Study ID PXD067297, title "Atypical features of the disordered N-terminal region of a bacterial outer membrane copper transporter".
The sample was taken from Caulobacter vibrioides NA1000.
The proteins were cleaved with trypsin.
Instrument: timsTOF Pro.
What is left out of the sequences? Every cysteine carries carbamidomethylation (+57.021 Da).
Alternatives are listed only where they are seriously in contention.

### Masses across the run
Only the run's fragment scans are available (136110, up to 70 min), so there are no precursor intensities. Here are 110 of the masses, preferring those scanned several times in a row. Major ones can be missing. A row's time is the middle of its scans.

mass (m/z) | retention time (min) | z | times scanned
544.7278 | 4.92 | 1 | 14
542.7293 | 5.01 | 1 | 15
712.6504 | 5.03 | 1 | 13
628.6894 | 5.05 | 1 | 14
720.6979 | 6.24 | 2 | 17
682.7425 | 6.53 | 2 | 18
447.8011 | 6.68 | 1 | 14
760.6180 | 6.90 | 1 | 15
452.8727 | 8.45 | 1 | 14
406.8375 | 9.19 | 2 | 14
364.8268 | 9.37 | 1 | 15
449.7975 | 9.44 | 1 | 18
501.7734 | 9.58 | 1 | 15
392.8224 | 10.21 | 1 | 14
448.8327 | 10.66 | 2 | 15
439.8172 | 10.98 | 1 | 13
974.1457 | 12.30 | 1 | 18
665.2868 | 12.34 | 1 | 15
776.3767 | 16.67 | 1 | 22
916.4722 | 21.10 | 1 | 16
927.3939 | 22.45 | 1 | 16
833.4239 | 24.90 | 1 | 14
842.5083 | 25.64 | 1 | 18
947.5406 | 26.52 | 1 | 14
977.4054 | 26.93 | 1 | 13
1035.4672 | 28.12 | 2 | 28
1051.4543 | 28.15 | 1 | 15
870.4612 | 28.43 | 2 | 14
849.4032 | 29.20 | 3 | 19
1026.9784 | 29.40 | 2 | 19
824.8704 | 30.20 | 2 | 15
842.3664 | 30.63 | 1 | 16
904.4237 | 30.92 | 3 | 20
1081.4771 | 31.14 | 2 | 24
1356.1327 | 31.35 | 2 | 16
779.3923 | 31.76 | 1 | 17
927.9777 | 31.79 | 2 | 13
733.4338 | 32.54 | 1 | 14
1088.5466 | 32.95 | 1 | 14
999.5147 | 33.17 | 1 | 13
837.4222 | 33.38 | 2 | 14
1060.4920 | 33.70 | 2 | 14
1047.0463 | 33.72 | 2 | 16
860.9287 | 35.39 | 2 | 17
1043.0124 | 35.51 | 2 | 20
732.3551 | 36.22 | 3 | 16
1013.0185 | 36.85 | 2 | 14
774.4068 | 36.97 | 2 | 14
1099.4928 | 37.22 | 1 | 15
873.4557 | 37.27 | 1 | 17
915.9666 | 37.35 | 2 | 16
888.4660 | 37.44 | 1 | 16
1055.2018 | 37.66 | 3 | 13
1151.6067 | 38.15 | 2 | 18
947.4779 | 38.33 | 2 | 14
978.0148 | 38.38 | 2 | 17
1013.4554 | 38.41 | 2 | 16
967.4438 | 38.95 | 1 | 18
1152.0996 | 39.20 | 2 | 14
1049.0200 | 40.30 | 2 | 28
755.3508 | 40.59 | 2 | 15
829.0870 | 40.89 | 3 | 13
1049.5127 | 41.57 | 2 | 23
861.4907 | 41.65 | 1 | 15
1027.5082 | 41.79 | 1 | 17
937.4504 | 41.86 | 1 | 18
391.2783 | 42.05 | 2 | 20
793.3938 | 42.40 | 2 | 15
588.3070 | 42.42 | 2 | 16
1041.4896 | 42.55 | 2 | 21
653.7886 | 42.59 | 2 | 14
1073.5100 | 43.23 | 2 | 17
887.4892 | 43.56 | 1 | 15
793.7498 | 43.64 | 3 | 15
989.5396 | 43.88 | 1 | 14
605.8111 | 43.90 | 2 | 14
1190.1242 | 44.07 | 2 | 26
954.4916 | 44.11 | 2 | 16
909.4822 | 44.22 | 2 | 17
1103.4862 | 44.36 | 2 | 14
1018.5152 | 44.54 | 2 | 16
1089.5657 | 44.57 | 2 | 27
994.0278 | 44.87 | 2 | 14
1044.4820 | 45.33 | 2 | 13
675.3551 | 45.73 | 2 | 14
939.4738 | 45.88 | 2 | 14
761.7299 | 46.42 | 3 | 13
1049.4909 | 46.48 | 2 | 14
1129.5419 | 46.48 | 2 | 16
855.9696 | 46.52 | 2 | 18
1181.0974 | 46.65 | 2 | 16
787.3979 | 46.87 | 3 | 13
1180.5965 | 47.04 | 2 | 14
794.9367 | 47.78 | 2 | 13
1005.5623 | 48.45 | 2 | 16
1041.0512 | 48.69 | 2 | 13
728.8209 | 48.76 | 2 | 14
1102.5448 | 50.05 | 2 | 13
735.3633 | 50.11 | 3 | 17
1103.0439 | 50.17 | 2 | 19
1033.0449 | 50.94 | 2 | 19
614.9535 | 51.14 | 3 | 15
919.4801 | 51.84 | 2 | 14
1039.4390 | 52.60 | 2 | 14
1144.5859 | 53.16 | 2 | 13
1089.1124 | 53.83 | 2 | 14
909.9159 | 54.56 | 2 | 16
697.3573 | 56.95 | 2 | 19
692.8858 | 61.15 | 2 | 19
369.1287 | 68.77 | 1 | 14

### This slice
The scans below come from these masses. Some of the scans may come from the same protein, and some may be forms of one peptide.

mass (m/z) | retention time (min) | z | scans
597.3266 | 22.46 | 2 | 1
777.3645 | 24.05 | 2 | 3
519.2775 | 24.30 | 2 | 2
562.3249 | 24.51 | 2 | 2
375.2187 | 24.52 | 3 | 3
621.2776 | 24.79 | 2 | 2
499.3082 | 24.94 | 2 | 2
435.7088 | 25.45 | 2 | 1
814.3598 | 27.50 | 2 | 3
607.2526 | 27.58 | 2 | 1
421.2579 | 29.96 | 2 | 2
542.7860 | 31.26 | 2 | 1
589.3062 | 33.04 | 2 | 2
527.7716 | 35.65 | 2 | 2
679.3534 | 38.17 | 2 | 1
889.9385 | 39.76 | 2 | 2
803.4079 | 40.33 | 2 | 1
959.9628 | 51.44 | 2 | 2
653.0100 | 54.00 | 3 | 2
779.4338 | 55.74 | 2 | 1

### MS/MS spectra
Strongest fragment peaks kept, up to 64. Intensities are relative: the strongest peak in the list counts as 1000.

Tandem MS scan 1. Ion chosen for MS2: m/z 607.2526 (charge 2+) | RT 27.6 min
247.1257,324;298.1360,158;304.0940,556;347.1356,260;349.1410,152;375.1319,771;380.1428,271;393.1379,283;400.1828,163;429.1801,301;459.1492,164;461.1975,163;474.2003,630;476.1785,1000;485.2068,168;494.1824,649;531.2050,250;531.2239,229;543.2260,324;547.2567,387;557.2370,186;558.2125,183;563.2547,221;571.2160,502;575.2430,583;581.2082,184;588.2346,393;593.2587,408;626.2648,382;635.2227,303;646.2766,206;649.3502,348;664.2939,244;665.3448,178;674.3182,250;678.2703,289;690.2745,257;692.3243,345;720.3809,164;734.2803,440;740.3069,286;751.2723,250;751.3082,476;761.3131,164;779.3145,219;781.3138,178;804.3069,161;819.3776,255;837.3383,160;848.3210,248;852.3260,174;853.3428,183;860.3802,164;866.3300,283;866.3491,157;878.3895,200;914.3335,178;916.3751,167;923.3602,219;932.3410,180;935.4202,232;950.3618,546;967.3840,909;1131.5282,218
Assignments: 247.1257 y(2), 626.2648 y(5), 740.3069 y(6), 304.0940 b(3), 375.1319 b(4), 474.2003 b(5), 588.2346 b(6), 751.3082 b(7), 866.3300 b(8), 967.3840 b(9), 571.2160 b(6)-NH3, 734.2803 b(7)-NH3, 848.3210 b(8)-H2O, 950.3618 b(9)-NH3, 347.1356 a(4), 380.1428 int(YDT), 393.1379 int(NYD), 400.1828 int(DAVN), 494.1824 int(NYDT)
Shortlist:
  GMDAVNYDTVE (confidence 0.99)
Source protein: Conserved hypothetical cytosolic protein (CCNA_01139, A0A0H3C6K4)

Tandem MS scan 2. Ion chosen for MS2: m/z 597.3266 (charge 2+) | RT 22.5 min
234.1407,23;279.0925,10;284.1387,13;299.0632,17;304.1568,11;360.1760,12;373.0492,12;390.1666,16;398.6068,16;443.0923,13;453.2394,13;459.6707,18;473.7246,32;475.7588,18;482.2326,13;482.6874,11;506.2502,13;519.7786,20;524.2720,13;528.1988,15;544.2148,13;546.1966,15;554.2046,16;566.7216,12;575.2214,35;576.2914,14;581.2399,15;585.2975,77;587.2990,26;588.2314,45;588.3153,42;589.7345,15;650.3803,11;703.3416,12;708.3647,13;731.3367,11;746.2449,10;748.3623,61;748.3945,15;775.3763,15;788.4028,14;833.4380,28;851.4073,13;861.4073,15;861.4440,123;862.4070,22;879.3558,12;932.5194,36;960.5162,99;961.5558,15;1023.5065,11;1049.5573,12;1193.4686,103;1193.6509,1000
Assignments: 234.1407 y(2), 585.2975 b(5), 748.3623 b(6), 861.4440 b(7), 960.5162 b(8), 524.2720 b(9)(2+), 453.2394 b(4)-NH3, 731.3367 b(6)-NH3, 932.5194 a(8), 588.3153 prec-H2O(2+), 1193.6509 prec
Shortlist:
  RVVDDYIVSK (confidence 0.98)
Source protein: Conserved hypothetical cytosolic protein (CCNA_01139, A0A0H3C6K4)

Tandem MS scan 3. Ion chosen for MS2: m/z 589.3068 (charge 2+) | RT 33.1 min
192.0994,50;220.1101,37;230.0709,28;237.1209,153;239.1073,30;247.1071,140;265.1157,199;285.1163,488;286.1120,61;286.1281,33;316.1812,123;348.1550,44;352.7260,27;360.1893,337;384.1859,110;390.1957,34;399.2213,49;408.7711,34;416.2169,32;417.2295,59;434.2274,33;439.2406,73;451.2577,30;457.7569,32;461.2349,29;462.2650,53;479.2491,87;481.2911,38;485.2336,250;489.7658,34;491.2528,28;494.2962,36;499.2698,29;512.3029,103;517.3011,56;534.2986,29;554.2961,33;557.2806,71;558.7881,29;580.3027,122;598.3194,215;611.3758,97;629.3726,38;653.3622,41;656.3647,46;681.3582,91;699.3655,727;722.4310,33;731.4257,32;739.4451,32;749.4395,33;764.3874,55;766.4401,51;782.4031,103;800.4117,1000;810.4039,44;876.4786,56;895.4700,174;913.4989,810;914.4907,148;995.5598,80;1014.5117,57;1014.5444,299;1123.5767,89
Assignments: 285.1163 y(2), 384.1859 y(3), 485.2336 y(4), 598.3194 y(5), 699.3655 y(6), 800.4117 y(7), 913.4989 y(8), 1014.5444 y(9), 265.1157 b(2), 479.2491 b(4), 580.3027 b(5), 681.3582 y(6)-H2O, 782.4031 y(7)-H2O, 247.1071 b(2)-H2O, 360.1893 b(3)-H2O, 461.2349 b(4)-H2O, 237.1209 a(2), 451.2577 a(4)
Shortlist:
  YTLTTLTVHE (confidence 0.99)
Source protein: Conserved hypothetical cytosolic protein (CCNA_01139, A0A0H3C6K4)

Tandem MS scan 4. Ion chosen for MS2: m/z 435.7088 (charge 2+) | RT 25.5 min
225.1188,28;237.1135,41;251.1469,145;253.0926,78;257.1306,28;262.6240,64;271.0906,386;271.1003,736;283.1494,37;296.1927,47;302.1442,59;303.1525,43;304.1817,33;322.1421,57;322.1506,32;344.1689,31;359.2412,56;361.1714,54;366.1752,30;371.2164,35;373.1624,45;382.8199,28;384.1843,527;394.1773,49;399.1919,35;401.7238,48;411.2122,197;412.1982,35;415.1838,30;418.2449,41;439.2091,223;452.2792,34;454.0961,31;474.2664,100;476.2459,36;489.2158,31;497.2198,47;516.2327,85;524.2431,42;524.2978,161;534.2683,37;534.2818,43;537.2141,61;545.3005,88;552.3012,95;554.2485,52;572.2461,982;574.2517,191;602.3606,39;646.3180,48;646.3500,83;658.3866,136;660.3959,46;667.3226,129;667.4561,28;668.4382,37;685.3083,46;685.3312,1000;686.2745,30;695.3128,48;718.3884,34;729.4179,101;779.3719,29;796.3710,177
Assignments: 271.1003 y(2), 384.1843 y(3), 572.2461 y(5), 685.3312 y(6), 253.0926 y(2)-H2O, 366.1752 y(3)-H2O, 497.2198 y(4)-H2O, 554.2485 y(5)-H2O, 667.3226 y(6)-H2O, 796.3710 y(7)-NH3, 439.2091 int(GMLH)
Shortlist:
  GQIGMLHD (confidence 0.95)
Source protein: Conserved hypothetical cytosolic protein (CCNA_01139, A0A0H3C6K4)

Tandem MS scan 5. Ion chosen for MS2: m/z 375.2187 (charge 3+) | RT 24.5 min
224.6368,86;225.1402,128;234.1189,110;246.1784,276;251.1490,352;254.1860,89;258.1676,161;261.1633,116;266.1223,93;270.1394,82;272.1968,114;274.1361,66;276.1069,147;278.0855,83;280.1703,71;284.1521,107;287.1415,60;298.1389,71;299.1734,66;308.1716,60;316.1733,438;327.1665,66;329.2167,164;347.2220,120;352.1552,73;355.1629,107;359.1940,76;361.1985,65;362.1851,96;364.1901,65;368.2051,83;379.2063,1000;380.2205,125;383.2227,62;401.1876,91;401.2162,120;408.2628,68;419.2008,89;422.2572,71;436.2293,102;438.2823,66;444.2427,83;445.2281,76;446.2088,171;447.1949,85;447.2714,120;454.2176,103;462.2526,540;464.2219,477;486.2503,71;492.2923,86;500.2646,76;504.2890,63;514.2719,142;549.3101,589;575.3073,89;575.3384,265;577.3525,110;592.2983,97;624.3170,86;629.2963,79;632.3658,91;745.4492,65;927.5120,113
Assignments: 246.1784 y(2), 347.2220 y(3), 462.2526 y(4), 575.3384 y(5), 632.3658 y(6), 745.4492 y(7), 251.1490 b(2), 379.2063 b(3), 492.2923 b(4), 549.3101 b(5), 329.2167 y(3)-H2O, 444.2427 y(4)-H2O, 445.2281 y(4)-NH3, 308.1716 y(6)-NH3(2+), 361.1985 b(3)-H2O, 362.1851 b(3)-NH3, 266.1223 int(HQ), 436.2293 int(HQLG)
Shortlist:
  IHQLGLDTVK (confidence 0.99)
Source protein: Conserved hypothetical cytosolic protein (CCNA_01139, A0A0H3C6K4)

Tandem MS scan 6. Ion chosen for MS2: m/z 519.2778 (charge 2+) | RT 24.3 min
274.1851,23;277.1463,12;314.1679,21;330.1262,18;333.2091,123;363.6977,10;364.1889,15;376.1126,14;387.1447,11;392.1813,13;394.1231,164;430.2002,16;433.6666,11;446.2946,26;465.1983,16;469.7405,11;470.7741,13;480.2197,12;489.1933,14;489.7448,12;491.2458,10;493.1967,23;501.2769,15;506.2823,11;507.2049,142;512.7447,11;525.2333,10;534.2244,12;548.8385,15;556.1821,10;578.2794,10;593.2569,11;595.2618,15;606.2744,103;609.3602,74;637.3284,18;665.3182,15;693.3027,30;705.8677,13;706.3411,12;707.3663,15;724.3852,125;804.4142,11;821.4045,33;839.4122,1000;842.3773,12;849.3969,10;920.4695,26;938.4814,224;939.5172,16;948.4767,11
Assignments: 333.2091 y(3), 446.2946 y(4), 609.3602 y(5), 724.3852 y(6), 839.4122 y(7), 938.4814 y(8), 469.7405 y(8)(2+), 314.1679 b(3), 804.4142 b(7), 707.3663 y(6)-NH3, 821.4045 y(7)-H2O, 920.4695 y(8)-H2O, 330.1262 int(VDD), 392.1813 int(DYI), 394.1231 int(DDY), 491.2458 int(DYIV), 507.2049 int(DDYI)
Shortlist:
  VVDDYIVSK (confidence 0.99)
Source protein: Conserved hypothetical cytosolic protein (CCNA_01139, A0A0H3C6K4)

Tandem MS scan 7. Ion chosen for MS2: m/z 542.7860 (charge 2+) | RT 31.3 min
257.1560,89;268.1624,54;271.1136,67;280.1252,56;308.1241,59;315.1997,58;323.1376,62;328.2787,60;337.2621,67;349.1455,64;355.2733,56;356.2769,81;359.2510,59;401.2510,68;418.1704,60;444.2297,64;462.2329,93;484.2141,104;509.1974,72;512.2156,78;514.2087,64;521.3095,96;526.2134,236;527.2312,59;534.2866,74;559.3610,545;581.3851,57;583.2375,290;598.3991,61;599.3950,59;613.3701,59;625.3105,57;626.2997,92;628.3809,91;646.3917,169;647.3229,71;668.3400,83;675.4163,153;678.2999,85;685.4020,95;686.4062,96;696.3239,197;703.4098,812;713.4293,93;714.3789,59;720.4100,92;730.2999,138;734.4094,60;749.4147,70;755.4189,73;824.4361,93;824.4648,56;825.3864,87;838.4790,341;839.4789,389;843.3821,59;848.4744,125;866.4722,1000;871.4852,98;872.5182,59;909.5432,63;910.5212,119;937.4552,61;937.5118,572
Assignments: 526.2134 y(5), 730.2999 y(7), 843.3821 y(8), 355.2733 b(3), 559.3610 b(5), 646.3917 b(6), 703.4098 b(7), 866.4722 b(8), 937.5118 b(9), 825.3864 y(8)-H2O, 337.2621 b(3)-H2O, 628.3809 b(6)-H2O, 685.4020 b(7)-H2O, 848.4744 b(8)-H2O, 675.4163 a(7), 838.4790 a(8), 308.1241 int(SGY)
Shortlist:
  KIIGFSGYAE (confidence 0.99)
Source protein: Conserved hypothetical cytosolic protein (CCNA_01139, A0A0H3C6K4)

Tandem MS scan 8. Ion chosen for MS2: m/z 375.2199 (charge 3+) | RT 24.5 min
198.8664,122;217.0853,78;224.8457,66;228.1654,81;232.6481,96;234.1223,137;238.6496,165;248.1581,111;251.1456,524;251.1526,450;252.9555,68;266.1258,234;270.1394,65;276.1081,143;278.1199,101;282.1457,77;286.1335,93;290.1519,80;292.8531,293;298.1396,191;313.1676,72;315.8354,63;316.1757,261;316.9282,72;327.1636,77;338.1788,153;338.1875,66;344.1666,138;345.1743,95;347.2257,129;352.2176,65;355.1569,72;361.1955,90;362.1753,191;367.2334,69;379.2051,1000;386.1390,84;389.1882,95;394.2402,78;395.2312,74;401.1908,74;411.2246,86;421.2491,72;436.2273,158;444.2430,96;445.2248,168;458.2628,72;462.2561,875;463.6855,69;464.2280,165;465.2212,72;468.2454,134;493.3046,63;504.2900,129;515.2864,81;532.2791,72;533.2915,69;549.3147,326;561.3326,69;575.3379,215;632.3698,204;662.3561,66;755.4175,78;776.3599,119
The same precursor as scan 5 and at about the same time. Recurring here: that scan's b(2), b(3), b(5), y(3), y(4), y(5) and y(6).
Assignments: 347.2257 y(3), 462.2561 y(4), 575.3379 y(5), 632.3698 y(6), 251.1526 b(2), 379.2051 b(3), 549.3147 b(5), 444.2430 y(4)-H2O, 445.2248 y(4)-NH3, 361.1955 b(3)-H2O, 362.1753 b(3)-NH3, 532.2791 b(5)-NH3, 436.2273 int(HQLG)
Shortlist:
  IHQLGLDTVK (confidence 0.99)
Source protein: Conserved hypothetical cytosolic protein (CCNA_01139, A0A0H3C6K4)

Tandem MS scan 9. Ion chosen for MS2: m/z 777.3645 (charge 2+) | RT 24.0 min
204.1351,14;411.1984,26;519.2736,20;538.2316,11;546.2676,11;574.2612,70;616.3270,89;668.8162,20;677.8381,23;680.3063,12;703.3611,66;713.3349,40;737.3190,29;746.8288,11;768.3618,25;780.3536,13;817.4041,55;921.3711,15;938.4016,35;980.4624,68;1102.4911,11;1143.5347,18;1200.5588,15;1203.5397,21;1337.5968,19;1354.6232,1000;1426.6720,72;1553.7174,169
Assignments: 204.1351 y(2), 519.2736 y(5), 616.3270 y(6), 703.3611 y(7), 817.4041 y(8), 980.4624 y(9), 1143.5347 y(10), 1200.5588 y(11), 1354.6232 y(13), 713.3349 y(14)(2+), 411.1984 b(6), 574.2612 b(7), 737.3190 b(8), 938.4016 b(10), 1337.5968 y(13)-NH3, 668.8162 y(13)-H2O(2+), 921.3711 b(10)-NH3, 546.2676 a(7), 768.3618 prec-H2O(2+), 1553.7174 prec, 538.2316 int(PGGYY)
Shortlist:
  AGAPGGYYNSPSLDGK (confidence 0.99)
Source protein: Conserved hypothetical cytosolic protein (CCNA_01139, A0A0H3C6K4)

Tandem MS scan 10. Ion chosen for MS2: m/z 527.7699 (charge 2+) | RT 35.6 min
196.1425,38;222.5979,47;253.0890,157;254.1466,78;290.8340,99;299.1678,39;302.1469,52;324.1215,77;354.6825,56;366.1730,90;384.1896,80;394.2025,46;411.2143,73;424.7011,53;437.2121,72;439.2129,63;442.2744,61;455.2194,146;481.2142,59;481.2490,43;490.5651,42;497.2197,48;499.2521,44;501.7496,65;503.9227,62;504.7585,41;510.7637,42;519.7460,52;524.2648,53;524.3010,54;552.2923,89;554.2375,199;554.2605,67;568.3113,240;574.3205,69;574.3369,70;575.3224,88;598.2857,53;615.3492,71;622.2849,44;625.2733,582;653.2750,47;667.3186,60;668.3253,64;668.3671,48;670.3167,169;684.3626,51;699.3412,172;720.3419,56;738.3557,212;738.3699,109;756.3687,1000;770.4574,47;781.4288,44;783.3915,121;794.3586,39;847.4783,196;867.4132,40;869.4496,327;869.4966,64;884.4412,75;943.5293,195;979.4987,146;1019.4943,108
Against scan 4, the neutral mass is about 184.12 Da heavier. Shifted by that mass: scan 4's y(2) to 455.2194 (y(4) here), y(3) to 568.3113 (y(5) here), y(5) to 756.3687 (y(7) here), y(6) to 869.4496 (y(8) here).
Assignments: 455.2194 y(4), 568.3113 y(5), 699.3412 y(6), 756.3687 y(7), 869.4496 y(8), 499.2521 y(9)(2+), 299.1678 b(3), 437.2121 y(4)-H2O, 738.3557 y(7)-H2O, 979.4987 y(9)-H2O, 720.3419 b(7)-NH3, 366.1730 int(LHD)
Shortlist:
  GQIGMLHDAL (confidence 0.99)
Source protein: Conserved hypothetical cytosolic protein (CCNA_01139, A0A0H3C6K4)

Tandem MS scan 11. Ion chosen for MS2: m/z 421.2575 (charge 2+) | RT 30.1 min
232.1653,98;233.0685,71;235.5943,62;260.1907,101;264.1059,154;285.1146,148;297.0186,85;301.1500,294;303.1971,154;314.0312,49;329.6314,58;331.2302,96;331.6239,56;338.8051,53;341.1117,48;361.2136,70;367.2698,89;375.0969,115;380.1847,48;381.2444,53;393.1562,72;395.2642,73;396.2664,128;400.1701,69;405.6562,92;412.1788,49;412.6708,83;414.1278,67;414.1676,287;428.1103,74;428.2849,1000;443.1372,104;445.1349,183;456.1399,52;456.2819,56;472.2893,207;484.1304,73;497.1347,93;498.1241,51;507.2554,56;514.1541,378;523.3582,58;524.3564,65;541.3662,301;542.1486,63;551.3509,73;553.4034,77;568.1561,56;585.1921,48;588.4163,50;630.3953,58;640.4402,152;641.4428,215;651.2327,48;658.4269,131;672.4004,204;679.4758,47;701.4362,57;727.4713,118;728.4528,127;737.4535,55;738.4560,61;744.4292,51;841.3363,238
Assignments: 331.2302 y(3), 428.2849 y(4), 541.3662 y(5), 640.4402 y(6), 727.4713 y(7), 301.1500 b(3), 395.2642 int(LPAL)
Shortlist:
  NSVLPALK (confidence 0.99)
Source protein: Conserved hypothetical cytosolic protein (CCNA_01139, A0A0H3C6K4)

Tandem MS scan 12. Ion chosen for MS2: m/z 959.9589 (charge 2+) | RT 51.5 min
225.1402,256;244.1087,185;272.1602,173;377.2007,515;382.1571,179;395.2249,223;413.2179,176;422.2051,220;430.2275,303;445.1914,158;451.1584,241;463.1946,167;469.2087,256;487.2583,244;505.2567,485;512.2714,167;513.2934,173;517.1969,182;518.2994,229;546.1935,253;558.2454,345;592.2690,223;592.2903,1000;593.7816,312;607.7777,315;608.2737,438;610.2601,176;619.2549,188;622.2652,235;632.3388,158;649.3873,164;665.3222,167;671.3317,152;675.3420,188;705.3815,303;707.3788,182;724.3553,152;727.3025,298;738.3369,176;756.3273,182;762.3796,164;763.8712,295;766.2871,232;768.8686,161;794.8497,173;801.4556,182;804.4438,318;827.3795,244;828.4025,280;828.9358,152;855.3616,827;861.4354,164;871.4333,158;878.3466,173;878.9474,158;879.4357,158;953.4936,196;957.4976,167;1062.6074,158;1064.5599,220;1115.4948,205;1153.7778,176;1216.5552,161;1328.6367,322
Assignments: 377.2007 y(4), 505.2567 y(5), 592.2903 y(6), 705.3815 y(7), 804.4438 y(8), 1064.5599 y(10), 469.2087 b(4), 727.3025 b(8), 855.3616 b(10), 1115.4948 b(12), 487.2583 y(5)-H2O, 622.2652 b(7)-H2O, 272.1602 int(LTG), 430.2275 int(SQLT)
Shortlist:
  FTYGGGGSGAPYVLSQLTGS (confidence 0.90)
Source protein: Conserved hypothetical cytosolic protein (CCNA_01139, A0A0H3C6K4)

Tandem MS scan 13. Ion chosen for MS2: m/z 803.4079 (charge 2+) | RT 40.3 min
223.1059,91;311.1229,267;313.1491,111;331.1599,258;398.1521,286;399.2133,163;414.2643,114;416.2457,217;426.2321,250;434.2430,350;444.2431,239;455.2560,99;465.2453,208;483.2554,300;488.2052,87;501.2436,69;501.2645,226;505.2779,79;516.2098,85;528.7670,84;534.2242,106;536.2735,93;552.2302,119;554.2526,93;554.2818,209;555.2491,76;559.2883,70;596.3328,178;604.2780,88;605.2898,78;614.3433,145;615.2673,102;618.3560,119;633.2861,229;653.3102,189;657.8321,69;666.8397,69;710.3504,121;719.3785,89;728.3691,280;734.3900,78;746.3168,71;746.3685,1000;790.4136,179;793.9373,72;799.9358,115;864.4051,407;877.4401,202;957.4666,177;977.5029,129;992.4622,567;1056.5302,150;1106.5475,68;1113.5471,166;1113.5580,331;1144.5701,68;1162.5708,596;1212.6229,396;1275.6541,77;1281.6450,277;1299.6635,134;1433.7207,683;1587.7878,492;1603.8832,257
Assignments: 434.2430 y(3), 505.2779 y(4), 618.3560 y(5), 790.4136 y(7), 877.4401 y(8), 992.4622 y(9), 1162.5708 y(11), 1275.6541 y(12), 666.8397 y(13)(2+), 1433.7207 y(14), 331.1599 b(4), 444.2431 b(5), 501.2645 b(6), 614.3433 b(7), 1144.5701 y(11)-H2O, 657.8321 y(13)-H2O(2+), 313.1491 b(4)-H2O, 426.2321 b(5)-H2O, 483.2554 b(6)-H2O, 596.3328 b(7)-H2O, 416.2457 a(5)
Shortlist:
  TATGLGIDSGDLAWTK (confidence 0.99)
Source protein: Conserved hypothetical cytosolic protein (CCNA_01139, A0A0H3C6K4)

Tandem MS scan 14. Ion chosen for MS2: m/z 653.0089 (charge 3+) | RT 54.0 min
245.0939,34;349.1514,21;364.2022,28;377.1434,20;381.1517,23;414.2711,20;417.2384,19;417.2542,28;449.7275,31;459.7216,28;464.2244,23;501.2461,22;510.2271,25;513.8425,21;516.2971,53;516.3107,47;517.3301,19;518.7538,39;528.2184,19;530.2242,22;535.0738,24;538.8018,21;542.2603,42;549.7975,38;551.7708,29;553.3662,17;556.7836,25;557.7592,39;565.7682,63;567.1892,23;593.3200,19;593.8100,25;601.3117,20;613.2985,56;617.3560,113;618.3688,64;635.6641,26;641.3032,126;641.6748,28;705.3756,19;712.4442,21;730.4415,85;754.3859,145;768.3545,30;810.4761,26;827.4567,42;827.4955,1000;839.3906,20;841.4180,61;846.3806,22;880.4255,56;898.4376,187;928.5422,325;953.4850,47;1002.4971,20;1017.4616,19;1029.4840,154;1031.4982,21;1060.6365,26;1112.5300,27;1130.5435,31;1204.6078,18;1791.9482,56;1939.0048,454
Assignments: 417.2384 y(3), 516.3107 y(4), 617.3560 y(5), 730.4415 y(6), 827.4955 y(7), 928.5422 y(8), 528.2184 b(5), 641.3032 b(6), 754.3859 b(7), 841.4180 b(8), 898.4376 b(9), 449.7275 b(9)(2+), 1029.4840 b(10), 1130.5435 b(11), 565.7682 b(11)(2+), 712.4442 y(6)-H2O, 810.4761 y(7)-NH3, 549.7975 y(10)-H2O(2+), 593.3200 y(11)-H2O(2+), 593.8100 y(11)-NH3(2+), 1791.9482 y(17)-H2O, 880.4255 b(9)-H2O, 1112.5300 b(11)-H2O, 381.1517 int(HDAG)
Shortlist:
  FHDAGLLSGMTPLTVLER (confidence 0.99)
Source protein: Conserved hypothetical cytosolic protein (CCNA_01139, A0A0H3C6K4)

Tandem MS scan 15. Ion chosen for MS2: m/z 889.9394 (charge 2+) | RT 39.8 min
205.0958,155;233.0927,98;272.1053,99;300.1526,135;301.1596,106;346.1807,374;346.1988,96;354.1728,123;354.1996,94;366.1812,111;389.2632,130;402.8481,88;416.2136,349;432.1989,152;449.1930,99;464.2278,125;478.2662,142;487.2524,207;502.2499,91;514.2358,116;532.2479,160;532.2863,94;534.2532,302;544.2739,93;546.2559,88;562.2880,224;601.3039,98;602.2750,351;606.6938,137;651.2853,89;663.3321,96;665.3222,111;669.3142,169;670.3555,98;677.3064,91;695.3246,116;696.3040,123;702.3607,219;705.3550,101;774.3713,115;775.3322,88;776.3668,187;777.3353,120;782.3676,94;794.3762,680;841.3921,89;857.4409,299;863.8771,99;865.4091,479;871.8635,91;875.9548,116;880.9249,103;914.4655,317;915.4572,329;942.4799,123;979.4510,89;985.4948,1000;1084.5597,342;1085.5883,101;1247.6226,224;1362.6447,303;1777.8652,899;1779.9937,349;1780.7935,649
Assignments: 416.2136 y(4), 487.2524 y(5), 602.2750 y(6), 857.4409 y(9), 914.4655 y(10), 985.4948 y(11), 1084.5597 y(12), 1247.6226 y(13), 1362.6447 y(14), 233.0927 b(2), 346.1807 b(3), 532.2479 b(5), 794.3762 b(7), 865.4091 b(8), 979.4510 b(10), 514.2358 b(5)-H2O, 677.3064 b(6)-H2O, 776.3668 b(7)-H2O, 880.9249 prec-H2O(2+), 300.1526 int(LAD)
Shortlist:
  TMLADYVAGGVVDAPDGK (confidence 0.99)
Source protein: Alpha/beta hydrolase superfamily protein (CCNA_00360, A0A0H3C6M5)

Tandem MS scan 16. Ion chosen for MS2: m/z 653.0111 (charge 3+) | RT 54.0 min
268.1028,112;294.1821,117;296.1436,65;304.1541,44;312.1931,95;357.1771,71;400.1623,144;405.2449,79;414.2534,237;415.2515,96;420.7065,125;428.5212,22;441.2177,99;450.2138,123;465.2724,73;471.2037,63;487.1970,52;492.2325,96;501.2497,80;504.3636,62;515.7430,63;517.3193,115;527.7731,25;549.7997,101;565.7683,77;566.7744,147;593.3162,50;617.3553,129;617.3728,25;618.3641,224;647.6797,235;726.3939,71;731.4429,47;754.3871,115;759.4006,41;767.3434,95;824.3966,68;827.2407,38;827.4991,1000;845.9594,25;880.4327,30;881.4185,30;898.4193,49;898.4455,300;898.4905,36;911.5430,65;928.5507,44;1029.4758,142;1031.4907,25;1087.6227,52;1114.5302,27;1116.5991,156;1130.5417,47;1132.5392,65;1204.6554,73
Same precursor as scan 14 and at about the same time. The peaks in common include that scan's b(7), b(9), b(10), b(11), b(11)(2+), y(5), y(7) and y(8).
Assignments: 617.3553 y(5), 827.4991 y(7), 414.2534 y(7)(2+), 928.5507 y(8), 1116.5991 y(10), 400.1623 b(3), 471.2037 b(4), 754.3871 b(7), 898.4455 b(9), 1029.4758 b(10), 1130.5417 b(11), 565.7683 b(11)(2+), 405.2449 y(7)-H2O(2+), 549.7997 y(10)-H2O(2+), 593.3162 y(11)-H2O(2+), 880.4327 b(9)-H2O, 726.3939 a(7), 294.1821 int(TPL-H2O), 312.1931 int(TPL), 357.1771 int(DAGL)
Shortlist:
  FHDAGLLSGMTPLTVLER (confidence 0.90)
Source protein: Conserved hypothetical cytosolic protein (CCNA_01139, A0A0H3C6K4)

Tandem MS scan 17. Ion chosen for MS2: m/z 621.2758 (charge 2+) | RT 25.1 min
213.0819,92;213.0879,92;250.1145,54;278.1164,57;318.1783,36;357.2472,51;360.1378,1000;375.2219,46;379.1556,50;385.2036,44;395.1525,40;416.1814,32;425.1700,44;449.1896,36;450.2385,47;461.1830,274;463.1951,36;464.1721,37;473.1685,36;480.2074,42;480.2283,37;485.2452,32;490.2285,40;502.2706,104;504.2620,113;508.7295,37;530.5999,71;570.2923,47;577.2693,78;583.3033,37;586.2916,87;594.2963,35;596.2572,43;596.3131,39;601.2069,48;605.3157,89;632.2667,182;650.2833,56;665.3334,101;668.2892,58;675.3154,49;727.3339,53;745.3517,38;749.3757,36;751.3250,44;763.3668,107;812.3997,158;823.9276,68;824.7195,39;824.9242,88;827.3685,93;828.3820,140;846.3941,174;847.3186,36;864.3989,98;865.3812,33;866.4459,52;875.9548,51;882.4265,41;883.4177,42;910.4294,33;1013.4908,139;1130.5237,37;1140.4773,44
Assignments: 360.1378 y(3), 461.1830 y(4), 675.3154 y(6), 278.1164 b(2), 379.1556 b(3), 480.2074 b(4), 668.2892 b(6), 882.4265 b(8), 650.2833 b(6)-H2O, 763.3668 b(7)-H2O, 864.3989 b(8)-H2O, 865.3812 b(8)-NH3, 250.1145 a(2)
Shortlist:
  NYTTSTLTPDE (confidence 0.99)
Source protein: Conserved hypothetical cytosolic protein (CCNA_01139, A0A0H3C6K4)

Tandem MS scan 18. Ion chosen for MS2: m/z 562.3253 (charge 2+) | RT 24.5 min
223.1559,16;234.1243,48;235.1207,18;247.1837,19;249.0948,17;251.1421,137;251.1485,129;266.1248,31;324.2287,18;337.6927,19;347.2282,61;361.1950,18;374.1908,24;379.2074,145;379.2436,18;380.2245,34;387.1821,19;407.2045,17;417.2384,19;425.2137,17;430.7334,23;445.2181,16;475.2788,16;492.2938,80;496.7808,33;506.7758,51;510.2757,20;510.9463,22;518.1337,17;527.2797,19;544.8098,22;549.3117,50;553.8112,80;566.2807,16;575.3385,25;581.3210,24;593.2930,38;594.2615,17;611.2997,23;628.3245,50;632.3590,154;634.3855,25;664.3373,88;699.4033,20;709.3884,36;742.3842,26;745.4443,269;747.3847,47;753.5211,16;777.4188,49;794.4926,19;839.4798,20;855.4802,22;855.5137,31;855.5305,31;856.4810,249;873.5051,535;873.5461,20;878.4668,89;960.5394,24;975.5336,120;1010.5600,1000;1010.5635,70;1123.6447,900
The same neutral mass as scan 5, at another charge and at about the same time. Recurring here: scan 5's b(2), b(3), b(4), b(5), y(3), y(5), y(6) and y(7).
Assignments: 347.2282 y(3), 575.3385 y(5), 632.3590 y(6), 745.4443 y(7), 873.5051 y(8), 1010.5635 y(9), 251.1485 b(2), 379.2074 b(3), 492.2938 b(4), 549.3117 b(5), 777.4188 b(7), 878.4668 b(8), 855.4802 y(8)-H2O, 856.4810 y(8)-NH3, 496.7808 y(9)-H2O(2+), 361.1950 b(3)-H2O, 430.7334 b(8)-H2O(2+), 223.1559 a(2), 553.8112 prec-NH3(2+), 1123.6447 prec
Shortlist:
  IHQLGLDTVK (confidence 0.99)
Source protein: Conserved hypothetical cytosolic protein (CCNA_01139, A0A0H3C6K4)

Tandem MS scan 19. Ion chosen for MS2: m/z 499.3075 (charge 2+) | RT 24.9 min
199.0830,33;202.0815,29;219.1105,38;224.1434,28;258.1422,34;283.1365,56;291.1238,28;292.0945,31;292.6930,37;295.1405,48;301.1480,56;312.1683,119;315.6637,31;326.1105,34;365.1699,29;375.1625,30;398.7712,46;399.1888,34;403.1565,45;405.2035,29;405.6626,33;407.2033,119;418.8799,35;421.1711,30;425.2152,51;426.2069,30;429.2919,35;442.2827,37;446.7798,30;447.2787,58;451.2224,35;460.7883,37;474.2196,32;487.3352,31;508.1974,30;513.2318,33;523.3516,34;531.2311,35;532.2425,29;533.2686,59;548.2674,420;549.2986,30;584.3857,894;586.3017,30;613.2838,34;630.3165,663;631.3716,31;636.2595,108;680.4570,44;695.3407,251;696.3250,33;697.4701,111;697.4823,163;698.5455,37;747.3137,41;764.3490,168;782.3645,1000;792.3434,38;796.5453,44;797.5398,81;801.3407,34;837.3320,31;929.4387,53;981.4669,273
Relative to scan 11, this peptide measures about 156.10 Da heavier. Recurring here: scan 11's b(3). Shifted by that mass: scan 11's y(3) to 487.3352 (y(4) here), y(4) to 584.3857 (y(5) here), y(5) to 697.4701 (y(6) here), y(6) to 796.5453 (y(7) here).
Assignments: 487.3352 y(4), 584.3857 y(5), 292.6930 y(5)(2+), 697.4701 y(6), 796.5453 y(7), 398.7712 y(7)(2+), 442.2827 y(8)(2+), 202.0815 b(2), 301.1480 b(3), 680.4570 y(6)-NH3, 283.1365 b(3)-H2O
Shortlist:
  NSVLPALKR (confidence 0.95)
Source protein: Conserved hypothetical cytosolic protein (CCNA_01139, A0A0H3C6K4)

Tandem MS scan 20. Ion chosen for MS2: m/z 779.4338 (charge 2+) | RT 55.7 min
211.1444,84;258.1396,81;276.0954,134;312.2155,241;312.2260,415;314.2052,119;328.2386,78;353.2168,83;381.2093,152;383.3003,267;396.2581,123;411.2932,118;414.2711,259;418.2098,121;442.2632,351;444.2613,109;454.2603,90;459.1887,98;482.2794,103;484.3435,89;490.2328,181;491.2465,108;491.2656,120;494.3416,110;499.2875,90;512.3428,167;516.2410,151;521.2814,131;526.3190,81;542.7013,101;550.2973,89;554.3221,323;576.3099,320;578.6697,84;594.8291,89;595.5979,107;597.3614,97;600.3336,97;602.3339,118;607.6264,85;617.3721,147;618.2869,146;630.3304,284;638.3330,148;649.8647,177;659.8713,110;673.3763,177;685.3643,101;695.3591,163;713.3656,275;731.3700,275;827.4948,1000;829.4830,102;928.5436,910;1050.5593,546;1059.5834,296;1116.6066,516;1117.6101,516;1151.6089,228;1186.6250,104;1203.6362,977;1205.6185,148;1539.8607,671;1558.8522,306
Against scan 14, the neutral mass is about 399.15 Da lighter. Shared peaks include that scan's y(7) and y(8). Shifted by that mass: scan 14's b(8) to 442.2632 (b(5) here), b(9) to 499.2875 (b(6) here), b(10) to 630.3304 (b(7) here).
Assignments: 827.4948 y(7), 928.5436 y(8), 1059.5834 y(9), 1116.6066 y(10), 1203.6362 y(11), 442.2632 b(5), 499.2875 b(6), 630.3304 b(7), 731.3700 b(8), 600.3336 y(5)-NH3, 521.2814 y(9)-H2O(2+), 550.2973 y(10)-NH3(2+), 1186.6250 y(11)-NH3, 649.8647 y(12)-H2O(2+), 713.3656 b(8)-H2O, 414.2711 a(5), 602.3339 a(7), 211.1444 int(PL), 314.2052 int(LLS), 1117.6101 y(10) 13C
Shortlist:
  AGLLSGMTPLTVLER (confidence 0.90)
Source protein: Conserved hypothetical cytosolic protein (CCNA_01139, A0A0H3C6K4)

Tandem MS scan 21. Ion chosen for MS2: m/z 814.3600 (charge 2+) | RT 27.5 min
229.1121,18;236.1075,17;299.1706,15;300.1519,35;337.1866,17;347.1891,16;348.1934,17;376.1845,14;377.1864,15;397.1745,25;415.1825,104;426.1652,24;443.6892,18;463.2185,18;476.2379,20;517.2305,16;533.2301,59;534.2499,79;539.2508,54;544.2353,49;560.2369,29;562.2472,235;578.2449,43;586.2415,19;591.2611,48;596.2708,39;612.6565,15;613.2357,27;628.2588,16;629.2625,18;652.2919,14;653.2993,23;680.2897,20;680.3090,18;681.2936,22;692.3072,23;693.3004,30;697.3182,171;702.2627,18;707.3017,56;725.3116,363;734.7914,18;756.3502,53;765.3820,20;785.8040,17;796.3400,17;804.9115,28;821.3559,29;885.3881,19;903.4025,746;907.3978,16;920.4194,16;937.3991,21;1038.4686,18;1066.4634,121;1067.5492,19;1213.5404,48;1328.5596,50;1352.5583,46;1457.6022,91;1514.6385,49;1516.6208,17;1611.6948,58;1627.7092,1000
Assignments: 347.1891 y(3), 476.2379 y(4), 591.2611 y(5), 692.3072 y(6), 903.4025 y(8), 1066.4634 y(9), 1213.5404 y(10), 1328.5596 y(11), 1457.6022 y(12), 1514.6385 y(13), 300.1519 b(3), 415.1825 b(4), 562.2472 b(5), 725.3116 b(6), 1352.5583 b(12), 885.3881 y(8)-H2O, 443.6892 y(8)-NH3(2+), 397.1745 b(4)-H2O, 544.2353 b(5)-H2O, 707.3017 b(6)-H2O, 534.2499 a(5), 697.3182 a(6), 1627.7092 prec, 426.1652 int(DFY), 628.2588 int(PNTDEA)
Shortlist:
  LGEDFYPNTDEAKE (confidence 0.99)
Source protein: Conserved hypothetical cytosolic protein (CCNA_01139, A0A0H3C6K4)

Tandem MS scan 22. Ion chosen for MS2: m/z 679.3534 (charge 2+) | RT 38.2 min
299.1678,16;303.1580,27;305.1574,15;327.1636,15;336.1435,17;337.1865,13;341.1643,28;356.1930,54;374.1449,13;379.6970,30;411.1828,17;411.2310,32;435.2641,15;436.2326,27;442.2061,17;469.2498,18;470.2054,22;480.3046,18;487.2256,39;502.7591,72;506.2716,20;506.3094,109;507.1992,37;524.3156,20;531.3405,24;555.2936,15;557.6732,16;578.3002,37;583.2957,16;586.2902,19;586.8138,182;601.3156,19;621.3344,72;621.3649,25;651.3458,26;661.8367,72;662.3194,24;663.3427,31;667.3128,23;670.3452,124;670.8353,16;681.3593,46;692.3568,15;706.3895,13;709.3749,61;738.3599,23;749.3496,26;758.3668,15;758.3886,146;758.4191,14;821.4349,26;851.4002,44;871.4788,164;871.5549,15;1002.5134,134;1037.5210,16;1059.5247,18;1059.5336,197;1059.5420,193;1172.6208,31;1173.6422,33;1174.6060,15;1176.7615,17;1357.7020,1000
Compared with scan 10, the neutral mass is about 303.17 Da heavier. Recurring here: that scan's b(3). Moved by the same mass: that scan's y(4) to 758.3886 (y(6) here), y(5) to 871.4788 (y(7) here), y(6) to 1002.5134 (y(8) here), y(7) to 1059.5420 (y(9) here), y(8) to 1172.6208 (y(10) here).
Assignments: 435.2641 y(3), 506.3094 y(4), 621.3344 y(5), 758.3886 y(6), 379.6970 y(6)(2+), 871.4788 y(7), 1002.5134 y(8), 1059.5420 y(9), 1172.6208 y(10), 586.8138 y(10)(2+), 299.1678 b(3), 356.1930 b(4), 487.2256 b(5), 305.1574 y(2)-NH3, 578.3002 y(10)-NH3(2+), 470.2054 b(5)-NH3, 583.2957 b(6)-NH3, 670.3452 prec-H2O(2+), 670.8353 prec-NH3(2+), 1357.7020 prec
Shortlist:
  GQIGMLHDALFR (confidence 0.99)
Source protein: Conserved hypothetical cytosolic protein (CCNA_01139, A0A0H3C6K4)

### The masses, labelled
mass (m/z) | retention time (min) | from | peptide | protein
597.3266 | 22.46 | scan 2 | RVVDDYIVSK | Conserved hypothetical cytosolic protein (A0A0H3C6K4)
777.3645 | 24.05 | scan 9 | AGAPGGYYNSPSLDGK | Conserved hypothetical cytosolic protein (A0A0H3C6K4)
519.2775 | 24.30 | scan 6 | VVDDYIVSK | Conserved hypothetical cytosolic protein (A0A0H3C6K4)
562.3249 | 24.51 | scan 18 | IHQLGLDTVK | Conserved hypothetical cytosolic protein (A0A0H3C6K4)
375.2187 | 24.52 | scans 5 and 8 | IHQLGLDTVK | Conserved hypothetical cytosolic protein (A0A0H3C6K4)
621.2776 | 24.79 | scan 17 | NYTTSTLTPDE | Conserved hypothetical cytosolic protein (A0A0H3C6K4)
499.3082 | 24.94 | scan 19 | NSVLPALKR | Conserved hypothetical cytosolic protein (A0A0H3C6K4)
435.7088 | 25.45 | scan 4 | GQIGMLHD | Conserved hypothetical cytosolic protein (A0A0H3C6K4)
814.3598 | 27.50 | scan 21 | LGEDFYPNTDEAKE | Conserved hypothetical cytosolic protein (A0A0H3C6K4)
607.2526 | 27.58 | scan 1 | GMDAVNYDTVE | Conserved hypothetical cytosolic protein (A0A0H3C6K4)
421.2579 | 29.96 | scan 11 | NSVLPALK | Conserved hypothetical cytosolic protein (A0A0H3C6K4)
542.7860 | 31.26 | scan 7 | KIIGFSGYAE | Conserved hypothetical cytosolic protein (A0A0H3C6K4)
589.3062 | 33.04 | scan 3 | YTLTTLTVHE | Conserved hypothetical cytosolic protein (A0A0H3C6K4)
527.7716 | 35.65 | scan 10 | GQIGMLHDAL | Conserved hypothetical cytosolic protein (A0A0H3C6K4)
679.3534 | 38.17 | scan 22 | GQIGMLHDALFR | Conserved hypothetical cytosolic protein (A0A0H3C6K4)
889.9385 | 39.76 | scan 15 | TMLADYVAGGVVDAPDGK | Alpha/beta hydrolase superfamily protein (A0A0H3C6M5)
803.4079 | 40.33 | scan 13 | TATGLGIDSGDLAWTK | Conserved hypothetical cytosolic protein (A0A0H3C6K4)
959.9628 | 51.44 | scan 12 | FTYGGGGSGAPYVLSQLTGS | Conserved hypothetical cytosolic protein (A0A0H3C6K4)
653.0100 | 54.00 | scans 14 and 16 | FHDAGLLSGMTPLTVLER | Conserved hypothetical cytosolic protein (A0A0H3C6K4)
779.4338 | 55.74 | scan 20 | AGLLSGMTPLTVLER | Conserved hypothetical cytosolic protein (A0A0H3C6K4)

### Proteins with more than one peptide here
- Scans 1, 2, 3, 4, 5, 6, 7, 8, 9, 10, 11, 12, 13, 14, 16, 17, 18, 19, 20, 21 and 22: 18 peptides of Conserved hypothetical cytosolic protein (CCNA_01139, A0A0H3C6K4). These scans cover residues 54-69, 104-114, 127-146, 249-257, 291-311, 338-351, 391-406, 424-433, 456-465, 487-498 and 577-603 of its 607 residues.